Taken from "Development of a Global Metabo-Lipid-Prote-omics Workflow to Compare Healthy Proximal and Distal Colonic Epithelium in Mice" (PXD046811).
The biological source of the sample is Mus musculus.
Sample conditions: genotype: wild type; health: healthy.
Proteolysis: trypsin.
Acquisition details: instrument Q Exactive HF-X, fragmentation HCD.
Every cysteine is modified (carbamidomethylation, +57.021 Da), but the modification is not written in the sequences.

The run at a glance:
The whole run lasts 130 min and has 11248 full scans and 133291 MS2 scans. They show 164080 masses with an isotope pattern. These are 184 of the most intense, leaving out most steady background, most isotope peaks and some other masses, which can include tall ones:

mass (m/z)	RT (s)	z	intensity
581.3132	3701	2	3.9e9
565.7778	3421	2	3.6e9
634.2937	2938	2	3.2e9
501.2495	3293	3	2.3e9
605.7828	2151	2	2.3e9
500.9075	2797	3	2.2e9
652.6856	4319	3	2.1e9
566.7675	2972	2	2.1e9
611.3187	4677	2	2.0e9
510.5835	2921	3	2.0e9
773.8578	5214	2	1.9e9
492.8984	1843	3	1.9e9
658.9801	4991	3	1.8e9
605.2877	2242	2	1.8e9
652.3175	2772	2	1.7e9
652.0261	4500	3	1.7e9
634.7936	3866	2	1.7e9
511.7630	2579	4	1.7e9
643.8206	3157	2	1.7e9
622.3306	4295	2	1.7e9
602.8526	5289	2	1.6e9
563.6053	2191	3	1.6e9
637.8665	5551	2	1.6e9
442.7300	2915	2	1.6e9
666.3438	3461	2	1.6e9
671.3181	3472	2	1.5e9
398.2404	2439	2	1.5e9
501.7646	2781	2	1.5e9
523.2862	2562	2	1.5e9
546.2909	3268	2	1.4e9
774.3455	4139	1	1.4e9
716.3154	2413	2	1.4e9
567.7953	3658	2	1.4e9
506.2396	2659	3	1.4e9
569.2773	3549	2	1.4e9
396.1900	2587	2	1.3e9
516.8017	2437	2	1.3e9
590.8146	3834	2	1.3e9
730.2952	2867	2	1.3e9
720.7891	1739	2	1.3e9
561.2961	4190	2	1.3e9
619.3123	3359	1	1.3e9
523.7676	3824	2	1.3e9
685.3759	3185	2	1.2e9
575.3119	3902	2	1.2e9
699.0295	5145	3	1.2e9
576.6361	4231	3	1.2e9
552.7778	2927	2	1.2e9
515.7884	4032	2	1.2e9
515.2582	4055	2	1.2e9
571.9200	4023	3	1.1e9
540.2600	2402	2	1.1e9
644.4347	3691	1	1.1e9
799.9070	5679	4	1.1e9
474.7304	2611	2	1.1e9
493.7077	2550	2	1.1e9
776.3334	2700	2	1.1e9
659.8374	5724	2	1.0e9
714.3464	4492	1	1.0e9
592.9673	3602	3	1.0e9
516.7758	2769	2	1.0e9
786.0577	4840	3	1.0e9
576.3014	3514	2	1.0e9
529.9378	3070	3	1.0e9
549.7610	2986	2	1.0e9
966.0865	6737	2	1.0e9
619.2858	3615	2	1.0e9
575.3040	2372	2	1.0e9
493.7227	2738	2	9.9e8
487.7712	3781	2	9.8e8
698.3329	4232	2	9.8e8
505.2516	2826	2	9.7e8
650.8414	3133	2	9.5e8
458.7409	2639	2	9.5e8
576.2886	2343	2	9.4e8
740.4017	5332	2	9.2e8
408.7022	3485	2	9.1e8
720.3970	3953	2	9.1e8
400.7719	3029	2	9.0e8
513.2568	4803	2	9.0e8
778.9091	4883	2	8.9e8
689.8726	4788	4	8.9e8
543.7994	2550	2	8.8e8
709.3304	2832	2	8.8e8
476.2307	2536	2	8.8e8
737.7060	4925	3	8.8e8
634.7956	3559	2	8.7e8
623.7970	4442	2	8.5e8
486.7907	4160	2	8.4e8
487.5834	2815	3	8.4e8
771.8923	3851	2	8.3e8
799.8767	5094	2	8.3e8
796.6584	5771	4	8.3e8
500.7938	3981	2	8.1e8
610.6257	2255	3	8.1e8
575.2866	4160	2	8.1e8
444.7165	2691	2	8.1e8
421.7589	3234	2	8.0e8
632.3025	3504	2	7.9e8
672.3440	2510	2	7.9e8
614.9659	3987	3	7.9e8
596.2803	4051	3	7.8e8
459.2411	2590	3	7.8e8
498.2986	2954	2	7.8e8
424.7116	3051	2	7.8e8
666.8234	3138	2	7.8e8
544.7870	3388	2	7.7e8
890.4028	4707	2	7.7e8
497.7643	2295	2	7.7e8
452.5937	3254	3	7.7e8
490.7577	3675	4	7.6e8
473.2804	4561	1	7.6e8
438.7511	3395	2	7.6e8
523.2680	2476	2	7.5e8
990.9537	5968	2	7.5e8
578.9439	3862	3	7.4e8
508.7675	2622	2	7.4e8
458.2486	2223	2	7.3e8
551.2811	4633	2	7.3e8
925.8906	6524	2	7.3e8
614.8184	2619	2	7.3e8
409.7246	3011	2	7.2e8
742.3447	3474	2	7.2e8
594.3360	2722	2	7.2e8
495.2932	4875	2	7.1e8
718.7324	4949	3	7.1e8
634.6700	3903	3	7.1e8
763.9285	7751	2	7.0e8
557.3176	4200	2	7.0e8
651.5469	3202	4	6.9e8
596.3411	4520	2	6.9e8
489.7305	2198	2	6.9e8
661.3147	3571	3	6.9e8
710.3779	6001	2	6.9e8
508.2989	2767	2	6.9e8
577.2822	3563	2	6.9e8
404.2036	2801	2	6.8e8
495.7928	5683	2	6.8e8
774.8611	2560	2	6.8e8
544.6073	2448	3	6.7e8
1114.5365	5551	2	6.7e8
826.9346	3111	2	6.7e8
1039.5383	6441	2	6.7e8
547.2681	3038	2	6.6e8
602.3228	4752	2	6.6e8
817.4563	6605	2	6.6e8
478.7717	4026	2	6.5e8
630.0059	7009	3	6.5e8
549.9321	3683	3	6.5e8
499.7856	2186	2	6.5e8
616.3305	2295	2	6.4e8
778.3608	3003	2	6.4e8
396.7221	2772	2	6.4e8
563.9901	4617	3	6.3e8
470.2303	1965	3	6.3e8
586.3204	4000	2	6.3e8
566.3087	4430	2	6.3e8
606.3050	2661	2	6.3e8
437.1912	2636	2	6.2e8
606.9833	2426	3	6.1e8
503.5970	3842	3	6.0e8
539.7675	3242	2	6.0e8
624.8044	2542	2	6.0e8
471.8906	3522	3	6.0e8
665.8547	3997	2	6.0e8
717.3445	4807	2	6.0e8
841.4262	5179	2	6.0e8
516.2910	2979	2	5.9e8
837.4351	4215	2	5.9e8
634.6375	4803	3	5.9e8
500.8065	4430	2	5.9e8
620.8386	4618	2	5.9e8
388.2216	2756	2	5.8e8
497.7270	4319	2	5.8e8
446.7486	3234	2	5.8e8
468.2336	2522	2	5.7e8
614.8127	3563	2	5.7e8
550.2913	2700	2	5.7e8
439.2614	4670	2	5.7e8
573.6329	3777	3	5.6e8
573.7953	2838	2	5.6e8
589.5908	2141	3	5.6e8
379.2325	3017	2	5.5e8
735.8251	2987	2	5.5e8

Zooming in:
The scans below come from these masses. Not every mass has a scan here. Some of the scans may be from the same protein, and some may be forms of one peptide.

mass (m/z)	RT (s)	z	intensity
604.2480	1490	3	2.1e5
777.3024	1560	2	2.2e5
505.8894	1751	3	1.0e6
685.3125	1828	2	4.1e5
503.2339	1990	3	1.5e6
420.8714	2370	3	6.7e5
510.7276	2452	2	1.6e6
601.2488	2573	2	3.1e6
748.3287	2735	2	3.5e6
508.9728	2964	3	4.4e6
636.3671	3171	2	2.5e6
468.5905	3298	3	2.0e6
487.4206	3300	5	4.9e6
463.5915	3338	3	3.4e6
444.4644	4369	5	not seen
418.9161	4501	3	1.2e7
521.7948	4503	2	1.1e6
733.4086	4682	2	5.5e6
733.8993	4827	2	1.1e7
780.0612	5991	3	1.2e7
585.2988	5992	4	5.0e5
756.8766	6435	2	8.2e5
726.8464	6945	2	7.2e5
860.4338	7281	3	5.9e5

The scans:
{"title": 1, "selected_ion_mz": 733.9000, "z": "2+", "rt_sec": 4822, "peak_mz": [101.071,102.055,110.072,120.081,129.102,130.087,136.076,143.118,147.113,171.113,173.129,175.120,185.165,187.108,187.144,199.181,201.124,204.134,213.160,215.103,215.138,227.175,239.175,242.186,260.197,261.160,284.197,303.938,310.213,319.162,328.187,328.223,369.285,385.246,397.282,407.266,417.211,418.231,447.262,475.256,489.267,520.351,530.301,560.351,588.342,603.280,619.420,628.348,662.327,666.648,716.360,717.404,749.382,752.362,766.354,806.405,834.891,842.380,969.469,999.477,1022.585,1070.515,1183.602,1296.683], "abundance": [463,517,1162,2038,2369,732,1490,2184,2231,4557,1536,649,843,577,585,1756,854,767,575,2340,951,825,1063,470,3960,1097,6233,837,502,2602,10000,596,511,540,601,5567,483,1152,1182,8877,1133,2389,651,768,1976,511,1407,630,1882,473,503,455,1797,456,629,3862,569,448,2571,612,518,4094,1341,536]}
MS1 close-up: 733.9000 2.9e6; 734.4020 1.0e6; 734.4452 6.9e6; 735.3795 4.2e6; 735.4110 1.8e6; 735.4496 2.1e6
Candidate sequences:
  AVLITYGPYAVN[Deamidated]GK [0.99]
Explained peaks:
mz,ion
129.102,y1-H2O
130.087,y1-NH3
136.076,imm. Y
143.118,a2
147.113,y1
171.113,b2
187.108,y2-NH3
204.134,y2
284.197,b3
310.213,LIT-H2O internal
319.162,y3
328.223,LIT internal
369.285,a4
397.282,b4
418.231,y4
489.267,y5
603.280,PYAVN[Deamidated]G internal
749.382,y7
806.405,y8
969.469,y9
1070.515,y10
1183.602,y11
1296.683,y12

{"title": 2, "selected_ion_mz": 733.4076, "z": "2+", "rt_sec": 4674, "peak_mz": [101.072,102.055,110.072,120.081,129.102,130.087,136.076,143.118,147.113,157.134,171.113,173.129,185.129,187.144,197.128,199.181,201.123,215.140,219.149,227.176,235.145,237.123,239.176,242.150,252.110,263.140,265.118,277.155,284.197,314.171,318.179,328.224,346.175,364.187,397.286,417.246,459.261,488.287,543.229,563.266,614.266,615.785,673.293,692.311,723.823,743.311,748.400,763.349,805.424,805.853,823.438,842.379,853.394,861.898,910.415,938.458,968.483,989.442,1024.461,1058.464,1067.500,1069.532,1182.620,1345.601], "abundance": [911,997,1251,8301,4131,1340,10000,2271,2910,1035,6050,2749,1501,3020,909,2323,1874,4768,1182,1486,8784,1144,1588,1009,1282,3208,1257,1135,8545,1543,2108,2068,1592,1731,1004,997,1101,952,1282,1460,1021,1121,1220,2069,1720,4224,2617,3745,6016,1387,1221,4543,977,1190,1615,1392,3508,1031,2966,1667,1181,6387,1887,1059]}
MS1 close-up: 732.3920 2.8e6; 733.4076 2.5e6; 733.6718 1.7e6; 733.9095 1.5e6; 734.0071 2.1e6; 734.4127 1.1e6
Relative to scan 1, this peptide measures about 0.98 Da lighter. Recurring here: that scan's b2, b3, b4 and y1. Shifted by that mass: scan 1's y3 to 318.179, y4 to 417.246, y5 to 488.287, y7 to 748.400, y8 to 805.424.
Candidate sequences:
  AVLITYGPYAVNGK [0.99]
Explained peaks:
mz,ion
129.102,y1-H2O
130.087,y1-NH3
136.076,imm. Y
143.118,a2
147.113,y1
171.113,b2
284.197,b3
318.179,y3
328.224,LIT internal
397.286,b4
417.246,y4
488.287,y5
748.400,y7
805.424,y8
968.483,y9
1069.532,y10
1182.620,y11
Looks chimeric with: NHYQAEVFSVNFAESEEAK/3 at m/z 733.67, with b2 252.110, b4 543.229, y5 563.266, b5 614.266, y6 692.311, b6 743.311, y7 763.349, b7 842.379, y8 910.415, y9 1024.461

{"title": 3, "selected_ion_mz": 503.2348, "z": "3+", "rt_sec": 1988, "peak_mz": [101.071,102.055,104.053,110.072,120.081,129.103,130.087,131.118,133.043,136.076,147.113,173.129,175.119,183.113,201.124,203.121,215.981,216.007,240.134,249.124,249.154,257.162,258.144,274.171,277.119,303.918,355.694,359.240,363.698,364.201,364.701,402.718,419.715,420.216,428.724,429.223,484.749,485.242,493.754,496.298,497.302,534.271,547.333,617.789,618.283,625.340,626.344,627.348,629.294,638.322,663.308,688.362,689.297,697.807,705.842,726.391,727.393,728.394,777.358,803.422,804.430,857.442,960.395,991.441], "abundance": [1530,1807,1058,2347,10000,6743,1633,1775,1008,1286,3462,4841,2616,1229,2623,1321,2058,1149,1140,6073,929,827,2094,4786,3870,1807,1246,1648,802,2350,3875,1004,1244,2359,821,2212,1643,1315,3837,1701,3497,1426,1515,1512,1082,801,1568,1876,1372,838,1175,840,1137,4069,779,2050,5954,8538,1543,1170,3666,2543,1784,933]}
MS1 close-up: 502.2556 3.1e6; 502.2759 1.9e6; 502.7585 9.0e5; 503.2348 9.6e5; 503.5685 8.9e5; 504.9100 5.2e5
Candidate sequences:
  LCDKDVNECVQK [0.90]
Explained peaks:
mz,ion
101.071,imm. Q
102.055,imm. E
129.103,y1-H2O
130.087,y1-NH3
133.043,imm. C(cam)
147.113,y1
257.162,y2-H2O
258.144,y2-NH3
534.271,y4
617.789,y10^2
663.308,y5
689.297,y11-NH3^2
697.807,y11^2
777.358,y6
991.441,y8

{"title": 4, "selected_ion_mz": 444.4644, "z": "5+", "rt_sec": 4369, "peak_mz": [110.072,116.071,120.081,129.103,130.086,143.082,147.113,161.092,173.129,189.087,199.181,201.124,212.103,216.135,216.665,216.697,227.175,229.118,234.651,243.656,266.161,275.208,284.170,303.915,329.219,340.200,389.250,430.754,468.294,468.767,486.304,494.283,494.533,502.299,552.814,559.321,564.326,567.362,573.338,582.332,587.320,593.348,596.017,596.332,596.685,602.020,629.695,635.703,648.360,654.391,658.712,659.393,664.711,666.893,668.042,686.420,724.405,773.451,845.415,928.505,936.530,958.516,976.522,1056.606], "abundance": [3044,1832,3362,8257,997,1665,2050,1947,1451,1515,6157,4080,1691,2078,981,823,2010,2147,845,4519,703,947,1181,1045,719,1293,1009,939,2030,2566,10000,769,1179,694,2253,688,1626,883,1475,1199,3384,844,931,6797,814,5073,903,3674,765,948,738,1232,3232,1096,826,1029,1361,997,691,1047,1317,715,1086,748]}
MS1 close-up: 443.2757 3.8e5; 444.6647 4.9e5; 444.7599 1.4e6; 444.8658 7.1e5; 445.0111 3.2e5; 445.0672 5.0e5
Candidate sequences:
  ILSTIDRELLKPNASVALHK [0.99]
Explained peaks:
mz,ion
110.072,imm. H
129.103,y1-H2O
130.086,y1-NH3
147.113,y1
199.181,a2
227.175,b2
234.651,y4^2
266.161,y2-H2O
284.170,y2
340.200,KPN internal
468.294,y4
468.767,y9^2
564.326,y15^3
567.362,y5
602.020,y16^3
635.703,y17^3
654.391,y6
664.711,y18^3
928.505,b8
936.530,y9

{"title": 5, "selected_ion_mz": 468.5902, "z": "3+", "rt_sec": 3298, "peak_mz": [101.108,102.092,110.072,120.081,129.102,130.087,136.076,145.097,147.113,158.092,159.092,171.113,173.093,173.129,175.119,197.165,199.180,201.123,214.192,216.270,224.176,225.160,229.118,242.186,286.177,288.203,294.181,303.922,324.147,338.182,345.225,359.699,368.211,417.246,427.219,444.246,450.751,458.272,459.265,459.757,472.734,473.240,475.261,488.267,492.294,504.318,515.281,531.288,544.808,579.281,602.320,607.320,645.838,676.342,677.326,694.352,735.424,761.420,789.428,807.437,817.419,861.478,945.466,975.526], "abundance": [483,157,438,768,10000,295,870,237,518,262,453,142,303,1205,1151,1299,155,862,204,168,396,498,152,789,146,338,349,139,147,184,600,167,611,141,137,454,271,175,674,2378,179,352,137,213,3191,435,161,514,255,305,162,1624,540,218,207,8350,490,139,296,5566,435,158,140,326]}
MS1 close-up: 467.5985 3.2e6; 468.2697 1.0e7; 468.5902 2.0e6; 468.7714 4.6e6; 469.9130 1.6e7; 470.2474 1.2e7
Candidate sequences:
  LSDINDNKPIFK [0.90]
Explained peaks:
mz,ion
101.108,imm. K
120.081,imm. F
129.102,y1-H2O
130.087,y1-NH3
147.113,y1
173.129,a2
201.123,b2
294.181,y2
488.267,y8^2
504.318,y4
544.808,y9^2
602.320,y10^2
645.838,y11^2
861.478,y7
975.526,y8
Looks chimeric with: KLSDFGIR/2 at m/z 468.27, with y1 175.119, b2 242.186, y2 288.203, y3 345.225, b4 444.246, y4 492.294, y5 607.320, y6 694.352, b7 761.420, y7 807.437

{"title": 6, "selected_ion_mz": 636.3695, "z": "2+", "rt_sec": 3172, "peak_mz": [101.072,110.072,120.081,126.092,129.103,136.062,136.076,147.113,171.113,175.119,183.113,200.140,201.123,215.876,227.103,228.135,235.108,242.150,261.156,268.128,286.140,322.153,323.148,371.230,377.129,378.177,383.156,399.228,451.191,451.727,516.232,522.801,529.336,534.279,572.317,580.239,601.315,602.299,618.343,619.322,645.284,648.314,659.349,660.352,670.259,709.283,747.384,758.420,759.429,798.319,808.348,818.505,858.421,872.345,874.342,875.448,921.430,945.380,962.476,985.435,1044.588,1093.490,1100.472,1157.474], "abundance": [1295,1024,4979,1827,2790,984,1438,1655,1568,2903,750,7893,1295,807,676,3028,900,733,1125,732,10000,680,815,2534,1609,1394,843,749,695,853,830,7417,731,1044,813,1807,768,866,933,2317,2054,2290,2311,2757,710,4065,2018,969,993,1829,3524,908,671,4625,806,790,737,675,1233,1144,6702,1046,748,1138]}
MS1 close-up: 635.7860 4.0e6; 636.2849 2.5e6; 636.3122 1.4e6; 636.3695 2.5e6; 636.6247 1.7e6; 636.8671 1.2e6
Candidate sequences: not identified
Some peaks fit a peptide that may have been co-isolated: LGDLYEEEM[Oxidation]R/2 at m/z 635.78, with b2 171.113, y1 175.119, b3 286.140, y2 322.153, y4 580.239, y5 709.283, y6 872.345, y7 985.435, y9 1157.474

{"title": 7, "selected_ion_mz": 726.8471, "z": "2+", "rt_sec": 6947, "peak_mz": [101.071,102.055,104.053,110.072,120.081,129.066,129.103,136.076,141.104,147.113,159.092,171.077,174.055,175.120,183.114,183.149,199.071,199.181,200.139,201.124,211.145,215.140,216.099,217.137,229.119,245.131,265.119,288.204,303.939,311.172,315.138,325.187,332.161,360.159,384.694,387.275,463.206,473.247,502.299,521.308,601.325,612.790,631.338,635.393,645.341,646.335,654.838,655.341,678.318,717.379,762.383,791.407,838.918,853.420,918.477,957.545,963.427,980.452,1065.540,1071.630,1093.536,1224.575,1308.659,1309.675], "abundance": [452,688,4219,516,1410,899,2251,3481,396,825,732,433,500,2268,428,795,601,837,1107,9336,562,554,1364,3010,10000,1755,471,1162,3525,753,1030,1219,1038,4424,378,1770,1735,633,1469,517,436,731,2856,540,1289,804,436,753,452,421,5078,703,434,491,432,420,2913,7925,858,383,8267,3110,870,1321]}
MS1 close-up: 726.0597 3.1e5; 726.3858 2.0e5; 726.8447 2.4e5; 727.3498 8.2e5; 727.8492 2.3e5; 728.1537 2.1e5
Candidate sequences:
  DLMLW[Dioxidation]MEDVIR [0.90]
Explained peaks:
mz,ion
102.055,imm. E
104.053,imm. M
159.092,imm. W
175.120,y1
201.124,a2
217.137,LM-CO internal
229.119,b2
245.131,LM internal
288.204,y2
332.161,a3
360.159,b3
387.275,y3
473.247,b4
502.299,y4
612.790,y9^2
631.338,y5
762.383,y6
963.427,y7-NH3
980.452,y7
1093.536,y8
1224.575,y9

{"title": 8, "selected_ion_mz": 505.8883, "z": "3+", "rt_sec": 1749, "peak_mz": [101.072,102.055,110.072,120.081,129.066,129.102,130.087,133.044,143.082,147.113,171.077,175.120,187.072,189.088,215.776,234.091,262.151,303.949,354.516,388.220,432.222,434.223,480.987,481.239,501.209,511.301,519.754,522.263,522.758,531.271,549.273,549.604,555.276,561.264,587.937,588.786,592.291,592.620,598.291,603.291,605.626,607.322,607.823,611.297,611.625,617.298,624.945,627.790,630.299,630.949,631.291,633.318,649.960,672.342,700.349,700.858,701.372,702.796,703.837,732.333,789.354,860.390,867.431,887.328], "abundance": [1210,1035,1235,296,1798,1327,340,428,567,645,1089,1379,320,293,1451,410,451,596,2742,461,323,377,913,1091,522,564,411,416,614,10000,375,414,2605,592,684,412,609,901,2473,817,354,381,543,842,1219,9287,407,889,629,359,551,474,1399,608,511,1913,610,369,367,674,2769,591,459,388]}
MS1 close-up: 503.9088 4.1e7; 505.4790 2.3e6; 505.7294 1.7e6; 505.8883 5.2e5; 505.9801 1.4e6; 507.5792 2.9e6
Candidate sequences:
  CTSEGNPHELESR [0.90]
Explained peaks:
mz,ion
102.055,imm. E
110.072,imm. H
133.044,a1
175.120,y1
234.091,a2
262.151,y2
434.223,y7^2
519.754,y9^2
627.790,y11^2
633.318,y5
867.431,y7

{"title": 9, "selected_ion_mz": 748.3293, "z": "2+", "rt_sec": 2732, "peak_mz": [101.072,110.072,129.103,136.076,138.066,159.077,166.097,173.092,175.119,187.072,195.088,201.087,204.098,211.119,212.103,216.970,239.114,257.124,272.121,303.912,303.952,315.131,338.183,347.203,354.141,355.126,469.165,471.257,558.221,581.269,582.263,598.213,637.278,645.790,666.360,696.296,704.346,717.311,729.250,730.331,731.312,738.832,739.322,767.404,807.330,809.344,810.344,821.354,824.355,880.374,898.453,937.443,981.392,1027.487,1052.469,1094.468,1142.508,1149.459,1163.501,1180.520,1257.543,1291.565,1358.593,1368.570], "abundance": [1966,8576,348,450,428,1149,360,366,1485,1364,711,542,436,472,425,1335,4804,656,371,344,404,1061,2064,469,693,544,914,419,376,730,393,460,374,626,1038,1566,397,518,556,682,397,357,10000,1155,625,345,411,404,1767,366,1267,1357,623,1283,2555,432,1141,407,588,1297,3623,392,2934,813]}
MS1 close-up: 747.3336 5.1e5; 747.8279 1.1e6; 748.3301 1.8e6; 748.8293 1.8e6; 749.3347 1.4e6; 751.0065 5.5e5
Candidate sequences:
  HTDDEMTGYVATR [0.99]
Explained peaks:
mz,ion
110.072,imm. H
136.076,imm. Y
159.077,TG internal
173.092,AT internal
175.119,y1
211.119,a2
239.114,b2
347.203,y3
354.141,b3
469.165,b4
598.213,b5
666.360,y6
729.250,b6
739.322,prec-H2O^2
767.404,y7
898.453,y8
1027.487,y9
1142.508,y10
1149.459,b10
1257.543,y11
1358.593,y12

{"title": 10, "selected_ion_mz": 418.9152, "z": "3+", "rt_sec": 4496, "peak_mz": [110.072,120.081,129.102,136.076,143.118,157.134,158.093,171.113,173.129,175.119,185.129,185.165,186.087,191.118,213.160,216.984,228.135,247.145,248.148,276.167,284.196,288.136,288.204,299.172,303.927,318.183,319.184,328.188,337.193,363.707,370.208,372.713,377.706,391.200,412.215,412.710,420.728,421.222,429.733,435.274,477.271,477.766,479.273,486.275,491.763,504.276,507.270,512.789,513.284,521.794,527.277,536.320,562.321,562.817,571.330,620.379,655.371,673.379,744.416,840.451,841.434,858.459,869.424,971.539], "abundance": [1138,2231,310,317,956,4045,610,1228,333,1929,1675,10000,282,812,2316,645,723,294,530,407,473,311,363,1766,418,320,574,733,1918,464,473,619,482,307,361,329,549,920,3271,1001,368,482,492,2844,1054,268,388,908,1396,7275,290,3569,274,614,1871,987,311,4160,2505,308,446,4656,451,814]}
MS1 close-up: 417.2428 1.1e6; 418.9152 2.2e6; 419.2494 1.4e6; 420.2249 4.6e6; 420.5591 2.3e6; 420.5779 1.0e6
Candidate sequences:
  IVALNAHTFLR [0.99]
Explained peaks:
mz,ion
110.072,imm. H
120.081,imm. F
143.118,VA-CO internal
157.134,AL-CO internal
158.093,y1-NH3
171.113,VA internal
175.119,y1
185.129,AL internal
185.165,a2
186.087,NA internal
213.160,b2
228.135,LN internal
284.196,b3
288.204,y2
299.172,ALN internal
328.188,y5-H2O^2
337.193,y5^2
363.707,y6-H2O^2
370.208,ALNA internal
372.713,y6^2
420.728,y7-H2O^2
421.222,y7-NH3^2
429.733,y7^2
435.274,y3
477.271,y8-H2O^2
477.766,y8-NH3^2
486.275,y8^2
512.789,y9-H2O^2
513.284,y9-NH3^2
521.794,y9^2
536.320,y4
562.321,y10-H2O^2
562.817,y10-NH3^2
571.330,y10^2
655.371,y5-H2O
673.379,y5
744.416,y6
840.451,y7-H2O
841.434,y7-NH3
858.459,y7
971.539,y8

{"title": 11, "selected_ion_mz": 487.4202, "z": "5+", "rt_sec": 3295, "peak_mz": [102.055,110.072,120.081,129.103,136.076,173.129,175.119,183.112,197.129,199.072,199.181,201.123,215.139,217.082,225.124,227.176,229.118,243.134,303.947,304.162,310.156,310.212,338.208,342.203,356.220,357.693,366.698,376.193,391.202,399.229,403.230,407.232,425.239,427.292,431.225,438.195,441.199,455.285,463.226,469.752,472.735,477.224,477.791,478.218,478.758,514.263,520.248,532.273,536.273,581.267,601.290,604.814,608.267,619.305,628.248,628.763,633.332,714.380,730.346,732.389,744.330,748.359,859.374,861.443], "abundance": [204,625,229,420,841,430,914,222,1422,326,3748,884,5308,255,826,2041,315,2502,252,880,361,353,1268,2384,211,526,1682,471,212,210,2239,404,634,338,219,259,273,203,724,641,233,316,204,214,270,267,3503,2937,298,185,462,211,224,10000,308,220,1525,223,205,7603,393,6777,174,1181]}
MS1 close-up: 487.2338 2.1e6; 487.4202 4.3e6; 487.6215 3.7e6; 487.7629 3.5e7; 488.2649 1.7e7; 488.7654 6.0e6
Candidate sequences:
  THMHDLKDVTCDVHYENYR [0.60]
Explained peaks:
mz,ion
102.055,imm. E
110.072,imm. H
136.076,imm. Y
175.119,y1
441.199,y6^2
581.267,y4
744.330,y5

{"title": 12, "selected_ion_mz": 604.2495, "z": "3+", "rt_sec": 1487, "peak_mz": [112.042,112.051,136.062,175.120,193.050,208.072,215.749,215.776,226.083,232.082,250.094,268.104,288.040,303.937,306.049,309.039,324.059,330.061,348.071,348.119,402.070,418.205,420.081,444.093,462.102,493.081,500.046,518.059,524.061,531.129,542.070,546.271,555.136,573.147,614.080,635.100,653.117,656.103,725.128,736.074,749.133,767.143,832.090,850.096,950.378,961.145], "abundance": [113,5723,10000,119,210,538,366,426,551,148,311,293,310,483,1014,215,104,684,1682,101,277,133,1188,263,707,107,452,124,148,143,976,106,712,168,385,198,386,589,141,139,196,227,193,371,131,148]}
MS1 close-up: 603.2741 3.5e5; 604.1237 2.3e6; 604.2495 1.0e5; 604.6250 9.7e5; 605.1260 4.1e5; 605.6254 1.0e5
Candidate sequences:
  EKTCQDVDECQQDR [0.90]
Explained peaks:
mz,ion
175.120,y1
418.205,y3
546.271,y4
950.378,y7

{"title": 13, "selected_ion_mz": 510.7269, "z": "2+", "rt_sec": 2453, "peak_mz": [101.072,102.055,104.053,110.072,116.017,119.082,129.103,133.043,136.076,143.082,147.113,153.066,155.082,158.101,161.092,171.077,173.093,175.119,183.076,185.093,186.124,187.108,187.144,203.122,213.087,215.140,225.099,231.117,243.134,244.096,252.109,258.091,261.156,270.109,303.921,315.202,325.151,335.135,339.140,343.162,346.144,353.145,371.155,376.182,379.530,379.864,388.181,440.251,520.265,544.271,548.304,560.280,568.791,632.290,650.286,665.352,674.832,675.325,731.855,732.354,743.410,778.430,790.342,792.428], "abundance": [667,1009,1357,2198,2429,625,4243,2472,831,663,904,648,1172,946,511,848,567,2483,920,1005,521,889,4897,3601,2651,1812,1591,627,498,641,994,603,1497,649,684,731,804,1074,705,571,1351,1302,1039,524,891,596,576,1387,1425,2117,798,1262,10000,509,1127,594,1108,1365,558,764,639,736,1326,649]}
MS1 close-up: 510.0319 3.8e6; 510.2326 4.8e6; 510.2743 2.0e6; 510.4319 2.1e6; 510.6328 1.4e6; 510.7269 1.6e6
Candidate sequences:
  MVDMPAN[Deamidated]NK [0.80]
Explained peaks:
mz,ion
104.053,imm. M
129.103,y1-H2O
147.113,y1
203.122,a2
231.117,b2
261.156,y2
346.144,b3
376.182,y3
544.271,y5
790.342,y7

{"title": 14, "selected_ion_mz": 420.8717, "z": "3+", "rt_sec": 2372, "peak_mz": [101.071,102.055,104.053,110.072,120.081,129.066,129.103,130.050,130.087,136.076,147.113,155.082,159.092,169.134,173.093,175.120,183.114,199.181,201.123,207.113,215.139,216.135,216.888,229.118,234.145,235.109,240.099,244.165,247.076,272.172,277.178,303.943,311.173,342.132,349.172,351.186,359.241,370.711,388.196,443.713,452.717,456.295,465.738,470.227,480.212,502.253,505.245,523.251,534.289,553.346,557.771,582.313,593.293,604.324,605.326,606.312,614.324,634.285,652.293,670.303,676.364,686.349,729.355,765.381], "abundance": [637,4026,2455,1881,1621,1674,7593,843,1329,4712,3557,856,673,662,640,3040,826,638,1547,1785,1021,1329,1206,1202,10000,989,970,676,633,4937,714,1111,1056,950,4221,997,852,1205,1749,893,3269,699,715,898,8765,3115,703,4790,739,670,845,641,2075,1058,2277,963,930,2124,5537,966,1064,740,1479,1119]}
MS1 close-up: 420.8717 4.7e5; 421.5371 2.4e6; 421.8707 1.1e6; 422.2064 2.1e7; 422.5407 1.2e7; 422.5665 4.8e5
Candidate sequences:
  EQVEWERER [0.95]
Explained peaks:
mz,ion
101.071,imm. Q
102.055,a1
159.092,imm. W
175.120,y1
240.099,b2-H2O
388.196,y5^2
443.713,y6-H2O^2
452.717,y6^2
470.227,b7-H2O^2
502.253,y7^2
557.771,y8-NH3^2

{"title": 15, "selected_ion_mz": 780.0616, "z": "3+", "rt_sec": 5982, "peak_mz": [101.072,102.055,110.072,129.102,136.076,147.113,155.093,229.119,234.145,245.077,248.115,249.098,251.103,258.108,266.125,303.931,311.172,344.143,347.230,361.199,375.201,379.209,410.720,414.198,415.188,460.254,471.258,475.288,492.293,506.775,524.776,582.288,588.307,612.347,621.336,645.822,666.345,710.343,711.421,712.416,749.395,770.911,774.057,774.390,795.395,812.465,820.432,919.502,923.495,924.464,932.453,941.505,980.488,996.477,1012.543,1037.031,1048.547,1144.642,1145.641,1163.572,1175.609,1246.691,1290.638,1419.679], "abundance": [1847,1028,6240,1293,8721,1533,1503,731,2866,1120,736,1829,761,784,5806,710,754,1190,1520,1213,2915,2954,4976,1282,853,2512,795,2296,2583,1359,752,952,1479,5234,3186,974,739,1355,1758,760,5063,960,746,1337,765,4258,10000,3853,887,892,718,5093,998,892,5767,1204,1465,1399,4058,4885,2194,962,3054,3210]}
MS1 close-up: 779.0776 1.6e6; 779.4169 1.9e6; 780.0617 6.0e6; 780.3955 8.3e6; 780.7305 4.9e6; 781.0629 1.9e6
Candidate sequences:
  HQILEQAVEDYAETVHQLSK [0.99]
Explained peaks:
mz,ion
101.072,imm. Q
102.055,imm. E
110.072,imm. H
129.102,y1-H2O
136.076,imm. Y
147.113,y1
229.119,VE internal
234.145,y2
245.077,ED internal
248.115,b2-H2O
249.098,b2-NH3
258.108,EQ internal
266.125,b2
311.172,b5^2
344.143,VED internal
347.230,y3
361.199,b3-H2O
375.201,b6^2
379.209,b3
410.720,b7^2
460.254,b8^2
471.258,y8^2
475.288,y4
492.293,b4
506.775,y9^2
524.776,b9^2
582.288,b10^2
588.307,y10^2
612.347,y5
621.336,b5
645.822,y11^2
710.343,y12^2
711.421,y6
749.395,b6
774.057,prec-H2O^3
774.390,prec-NH3^3
795.395,y14^2
812.465,y7
820.432,b7
919.502,b8
923.495,y8-H2O
932.453,b16^2
941.505,y8
980.488,y17^2
996.477,b17^2
1012.543,y9
1037.031,y18^2
1048.547,b9
1163.572,b10
1175.609,y10
1290.638,y11
1419.679,y12

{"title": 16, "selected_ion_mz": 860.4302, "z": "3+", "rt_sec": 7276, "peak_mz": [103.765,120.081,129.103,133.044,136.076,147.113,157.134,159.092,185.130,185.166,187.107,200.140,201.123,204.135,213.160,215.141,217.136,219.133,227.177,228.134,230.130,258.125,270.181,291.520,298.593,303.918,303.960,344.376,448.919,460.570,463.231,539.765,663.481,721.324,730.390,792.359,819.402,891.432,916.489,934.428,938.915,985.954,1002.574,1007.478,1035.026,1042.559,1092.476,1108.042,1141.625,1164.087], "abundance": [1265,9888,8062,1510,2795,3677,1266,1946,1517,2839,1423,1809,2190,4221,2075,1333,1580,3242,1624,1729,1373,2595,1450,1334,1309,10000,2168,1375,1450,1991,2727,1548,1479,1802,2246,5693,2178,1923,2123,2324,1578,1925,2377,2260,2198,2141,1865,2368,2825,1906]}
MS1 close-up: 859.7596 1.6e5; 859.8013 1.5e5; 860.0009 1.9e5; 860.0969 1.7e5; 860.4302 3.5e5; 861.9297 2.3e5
Candidate sequences:
  AWVWRPFVVLEEMDDIQCVGK at M+2 [0.90]
Explained peaks:
mz,ion
120.081,imm. F
129.103,y1-H2O
133.044,imm. C(cam)
147.113,y1
159.092,imm. W
187.107,y2-NH3
204.135,y2
230.130,a2
258.125,b2
463.231,y4
819.402,y7
891.432,y15^2
934.428,y8
1042.559,b8
1141.625,b9

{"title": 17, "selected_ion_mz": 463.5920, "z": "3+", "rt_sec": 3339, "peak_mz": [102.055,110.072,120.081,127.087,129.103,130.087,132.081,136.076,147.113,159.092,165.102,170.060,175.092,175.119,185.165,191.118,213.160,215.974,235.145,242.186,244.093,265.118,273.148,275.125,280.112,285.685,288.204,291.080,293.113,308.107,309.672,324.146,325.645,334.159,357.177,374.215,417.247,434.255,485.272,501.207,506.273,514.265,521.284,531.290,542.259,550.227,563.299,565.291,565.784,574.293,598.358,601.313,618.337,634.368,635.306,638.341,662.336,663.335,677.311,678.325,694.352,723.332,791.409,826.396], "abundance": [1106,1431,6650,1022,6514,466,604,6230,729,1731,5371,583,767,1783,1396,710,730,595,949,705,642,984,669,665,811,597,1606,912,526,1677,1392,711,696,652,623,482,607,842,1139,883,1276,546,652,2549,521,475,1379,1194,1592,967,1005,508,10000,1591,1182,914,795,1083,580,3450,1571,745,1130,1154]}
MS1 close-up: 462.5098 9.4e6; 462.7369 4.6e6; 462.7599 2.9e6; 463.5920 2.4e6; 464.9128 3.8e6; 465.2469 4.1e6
Candidate sequences:
  LKQDILDEMRK [0.99]
Explained peaks:
mz,ion
102.055,imm. E
129.103,y1-H2O
130.087,y1-NH3
147.113,y1
242.186,b2
273.148,y4-H2O^2
434.255,y3
485.272,b4
563.299,y4
565.291,y9-H2O^2
565.784,y9-NH3^2
574.293,y9^2
598.358,b5
638.341,y10^2
678.325,y5
791.409,y6

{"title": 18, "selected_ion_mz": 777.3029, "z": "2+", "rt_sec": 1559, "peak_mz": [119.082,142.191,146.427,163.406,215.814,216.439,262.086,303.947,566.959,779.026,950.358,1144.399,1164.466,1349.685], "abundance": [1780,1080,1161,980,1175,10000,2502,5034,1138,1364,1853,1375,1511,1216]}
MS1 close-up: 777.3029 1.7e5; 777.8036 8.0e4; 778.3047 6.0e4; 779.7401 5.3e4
Candidate sequences:
  TCQDVDECQQDR [0.90]
Explained peaks:
mz,ion
262.086,b2
950.358,y7
1164.466,y9

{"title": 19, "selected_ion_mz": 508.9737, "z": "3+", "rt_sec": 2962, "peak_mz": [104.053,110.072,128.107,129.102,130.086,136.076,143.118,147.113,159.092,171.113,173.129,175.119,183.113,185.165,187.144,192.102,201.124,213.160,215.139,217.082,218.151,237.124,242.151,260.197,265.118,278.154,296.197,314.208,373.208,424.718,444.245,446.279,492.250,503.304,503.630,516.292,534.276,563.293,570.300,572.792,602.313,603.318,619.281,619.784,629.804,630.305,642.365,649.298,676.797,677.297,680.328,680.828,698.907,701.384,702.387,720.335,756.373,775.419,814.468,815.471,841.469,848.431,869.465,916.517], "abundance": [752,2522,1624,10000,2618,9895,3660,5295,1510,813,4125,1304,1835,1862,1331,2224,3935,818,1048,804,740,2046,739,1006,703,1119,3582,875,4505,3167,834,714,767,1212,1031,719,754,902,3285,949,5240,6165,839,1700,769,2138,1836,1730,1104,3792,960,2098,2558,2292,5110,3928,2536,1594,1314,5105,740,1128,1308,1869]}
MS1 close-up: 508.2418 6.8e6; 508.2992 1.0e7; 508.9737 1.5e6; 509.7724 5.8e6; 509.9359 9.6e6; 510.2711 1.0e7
Candidate sequences:
  KLSRPFQSIIHAK [0.90]
Explained peaks:
mz,ion
110.072,imm. H
129.102,y1-H2O
130.086,y1-NH3
147.113,y1
201.124,y2-NH3
218.151,y2
503.304,prec-NH3^3
642.365,y11^2
698.907,y12^2
Looks chimeric with: VTLVSAAPEK/2 at m/z 507.80, with b3 314.208, y3 373.208, y4 444.245, y6 602.313, y7 701.384, y8 814.468

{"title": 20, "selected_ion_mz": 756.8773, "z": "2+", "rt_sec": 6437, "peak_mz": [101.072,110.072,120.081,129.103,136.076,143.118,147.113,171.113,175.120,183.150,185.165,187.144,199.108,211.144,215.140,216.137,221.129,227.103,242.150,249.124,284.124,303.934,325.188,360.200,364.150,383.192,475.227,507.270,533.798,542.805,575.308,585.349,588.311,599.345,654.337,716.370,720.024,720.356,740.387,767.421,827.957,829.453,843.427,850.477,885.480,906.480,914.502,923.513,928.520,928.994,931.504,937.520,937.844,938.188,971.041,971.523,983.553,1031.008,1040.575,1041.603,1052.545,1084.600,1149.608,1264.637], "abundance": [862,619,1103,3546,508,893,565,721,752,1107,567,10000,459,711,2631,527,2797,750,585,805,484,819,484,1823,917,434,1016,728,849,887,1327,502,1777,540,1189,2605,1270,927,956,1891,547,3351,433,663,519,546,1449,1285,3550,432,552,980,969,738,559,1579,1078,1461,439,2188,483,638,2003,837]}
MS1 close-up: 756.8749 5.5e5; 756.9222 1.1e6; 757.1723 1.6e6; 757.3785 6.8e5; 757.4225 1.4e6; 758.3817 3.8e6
Candidate sequences:
  TFDPEGVLFFAGGR [0.99]
Explained peaks:
mz,ion
120.081,imm. F
175.120,y1
221.129,a2
249.124,b2
284.124,PEG internal
360.200,y4
364.150,b3
383.192,PEGV internal
507.270,y5
575.308,y11^2
654.337,y6
767.421,y7
906.480,y9-NH3
923.513,y9
1052.545,y10
1149.608,y11
1264.637,y12

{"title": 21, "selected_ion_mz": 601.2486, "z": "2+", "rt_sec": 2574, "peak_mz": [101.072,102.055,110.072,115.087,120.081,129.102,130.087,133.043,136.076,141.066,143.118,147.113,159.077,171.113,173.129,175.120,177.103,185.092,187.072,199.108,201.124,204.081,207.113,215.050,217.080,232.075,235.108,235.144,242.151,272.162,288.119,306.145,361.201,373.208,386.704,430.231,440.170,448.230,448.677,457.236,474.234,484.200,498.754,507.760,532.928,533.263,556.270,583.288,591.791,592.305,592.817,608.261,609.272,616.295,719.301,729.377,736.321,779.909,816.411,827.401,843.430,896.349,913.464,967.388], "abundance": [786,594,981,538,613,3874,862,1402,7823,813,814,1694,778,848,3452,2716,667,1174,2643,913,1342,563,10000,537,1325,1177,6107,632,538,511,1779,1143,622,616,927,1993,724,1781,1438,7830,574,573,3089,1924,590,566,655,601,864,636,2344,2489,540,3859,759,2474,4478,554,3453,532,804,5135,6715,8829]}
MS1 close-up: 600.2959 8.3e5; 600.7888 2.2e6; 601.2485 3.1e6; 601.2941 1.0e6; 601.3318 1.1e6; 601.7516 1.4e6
Candidate sequences:
  AYACQCSWR [0.99]
Explained peaks:
mz,ion
101.072,imm. Q
133.043,imm. C(cam)
136.076,imm. Y
175.120,y1
204.081,AC-CO internal
207.113,a2
232.075,AC internal
235.108,b2
306.145,b3
361.201,y2
440.170,y6-NH3^2
448.230,y3
448.677,y6^2
484.200,y7^2
608.261,y4
719.301,y5-NH3
736.321,y5
896.349,y6
967.388,y7

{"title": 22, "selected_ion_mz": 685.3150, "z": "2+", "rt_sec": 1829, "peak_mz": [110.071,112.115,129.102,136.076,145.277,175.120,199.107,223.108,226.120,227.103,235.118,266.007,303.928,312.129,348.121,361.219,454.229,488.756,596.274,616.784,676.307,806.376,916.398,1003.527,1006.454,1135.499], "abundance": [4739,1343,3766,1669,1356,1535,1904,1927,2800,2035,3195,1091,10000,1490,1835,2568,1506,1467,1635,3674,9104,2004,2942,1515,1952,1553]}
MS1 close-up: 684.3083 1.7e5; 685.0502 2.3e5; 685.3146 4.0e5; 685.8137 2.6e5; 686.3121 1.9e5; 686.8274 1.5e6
Candidate sequences:
  HPEAEMAQN[Deamidated]SVR [0.90]
  HPEAEMAQ[Deamidated]NSVR [0.05]
Explained peaks for the first candidate:
mz,ion
110.071,imm. H
175.120,y1
199.107,PE-CO internal
227.103,PE internal
235.118,b2
361.219,y3
616.784,y11^2
676.307,prec-H2O^2
806.376,y7
1006.454,y9
1135.499,y10

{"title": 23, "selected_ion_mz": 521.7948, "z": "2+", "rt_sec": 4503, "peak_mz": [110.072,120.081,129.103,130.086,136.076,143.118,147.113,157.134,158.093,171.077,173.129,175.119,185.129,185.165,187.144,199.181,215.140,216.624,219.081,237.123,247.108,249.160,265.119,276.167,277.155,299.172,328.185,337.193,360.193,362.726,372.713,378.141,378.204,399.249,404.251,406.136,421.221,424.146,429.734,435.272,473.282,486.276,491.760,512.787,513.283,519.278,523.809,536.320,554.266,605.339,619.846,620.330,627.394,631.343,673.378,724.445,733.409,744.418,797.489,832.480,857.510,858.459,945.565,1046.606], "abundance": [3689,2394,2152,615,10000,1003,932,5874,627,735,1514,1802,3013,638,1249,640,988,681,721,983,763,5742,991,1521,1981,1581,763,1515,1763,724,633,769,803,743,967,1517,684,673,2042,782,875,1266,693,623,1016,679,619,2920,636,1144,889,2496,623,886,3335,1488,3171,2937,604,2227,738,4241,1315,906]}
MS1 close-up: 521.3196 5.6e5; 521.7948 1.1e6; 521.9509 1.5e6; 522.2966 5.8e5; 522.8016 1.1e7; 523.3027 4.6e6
Relative to scan 10, the neutral mass is about 212.15 Da lighter. The two peak together, so the shorter may have broken off the longer in the ion source. The peaks in common include scan 10's y4, y5, y5^2, y6, y6^2, y7, y7^2 and y8^2.
Candidate sequences:
  ALNAHTFLR [0.99]
Explained peaks:
mz,ion
110.072,imm. H
120.081,imm. F
157.134,a2
158.093,y1-NH3
175.119,y1
185.129,b2
299.172,b3
328.185,y5-H2O^2
337.193,y5^2
372.713,y6^2
421.221,y7-NH3^2
429.734,y7^2
435.272,y3
486.276,y8^2
512.787,prec-H2O^2
513.283,prec-NH3^2
536.320,y4
673.378,y5
744.418,y6
858.459,y7

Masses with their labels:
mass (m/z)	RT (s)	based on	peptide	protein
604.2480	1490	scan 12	EKTCQDVDECQQDR	Gas6
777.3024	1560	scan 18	TCQDVDECQQDR	Gas6
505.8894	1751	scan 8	CTSEGNPHELESR	Strn4
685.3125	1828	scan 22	HPEAEMAQN[Deamidated]SVR (site uncertain)	Jup
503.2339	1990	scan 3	LCDKDVNECVQK	Gas6
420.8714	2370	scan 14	EQVEWERER	Enah
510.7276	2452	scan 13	MVDMPAN[Deamidated]NK (uncertain)	Mettl26, if the peptide is right
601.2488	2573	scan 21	AYACQCSWR	Cfap418
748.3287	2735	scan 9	HTDDEMTGYVATR	Mapk14
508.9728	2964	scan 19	KLSRPFQSIIHAK	Mapk14
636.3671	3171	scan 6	unassigned	-
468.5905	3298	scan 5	LSDINDNKPIFK	Cdh19
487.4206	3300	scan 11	THMHDLKDVTCDVHYENYR (uncertain)	Septin5, if the peptide is right
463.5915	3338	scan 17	LKQDILDEMRK	Enah
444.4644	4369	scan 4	ILSTIDRELLKPNASVALHK	Psmc4
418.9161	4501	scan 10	IVALNAHTFLR	Fbl (or a close relative)
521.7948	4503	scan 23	ALNAHTFLR	Fbl (or a close relative)
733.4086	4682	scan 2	AVLITYGPYAVNGK	Mettl26
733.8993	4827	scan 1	AVLITYGPYAVN[Deamidated]GK	Mettl26
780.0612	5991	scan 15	HQILEQAVEDYAETVHQLSK	Sptbn1
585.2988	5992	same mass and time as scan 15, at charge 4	HQILEQAVEDYAETVHQLSK	Sptbn1
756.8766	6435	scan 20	TFDPEGVLFFAGGR	Gas6
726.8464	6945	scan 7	DLMLW[Dioxidation]MEDVIR	Sptbn1
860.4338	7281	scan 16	AWVWRPFVVLEEMDDIQCVGK at M+2	Cdh19

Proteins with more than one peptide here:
- Scans 3, 12, 18 and 20: 4 peptides of Growth arrest-specific protein 6 (Gas6, Q61592). These scans cover residues 149-160, 230-243 and 324-337 of its 674 residues.
- Scans 5 and 16: 2 peptides of Cadherin 19, type 2 (Cdh19, E9Q3A7). These scans cover residues 44-64 and 244-255 of its 770 residues.
- Scans 7 and 15: 2 peptides of Spectrin beta chain, non-erythrocytic 1 (Sptbn1, Q62261). These scans cover residues 1634-1653 and 1922-1932 of its 2363 residues.
- Scans 9 and 19: 2 peptides of Mitogen-activated protein kinase 14 (Mapk14, P47811). These scans cover residues 54-66 and 174-186 of its 360 residues.
- Scans 10 and 23: 2 peptides of rRNA 2'-O-methyltransferase fibrillarin (Fbl, P35550). These scans cover residues 251-261 of its 327 residues. Each could also come from a close relative.
- Scans 14 and 17: 2 peptides of Protein enabled homolog (Enah, Q03173). These scans cover residues 244-252 and 769-779 of its 802 residues.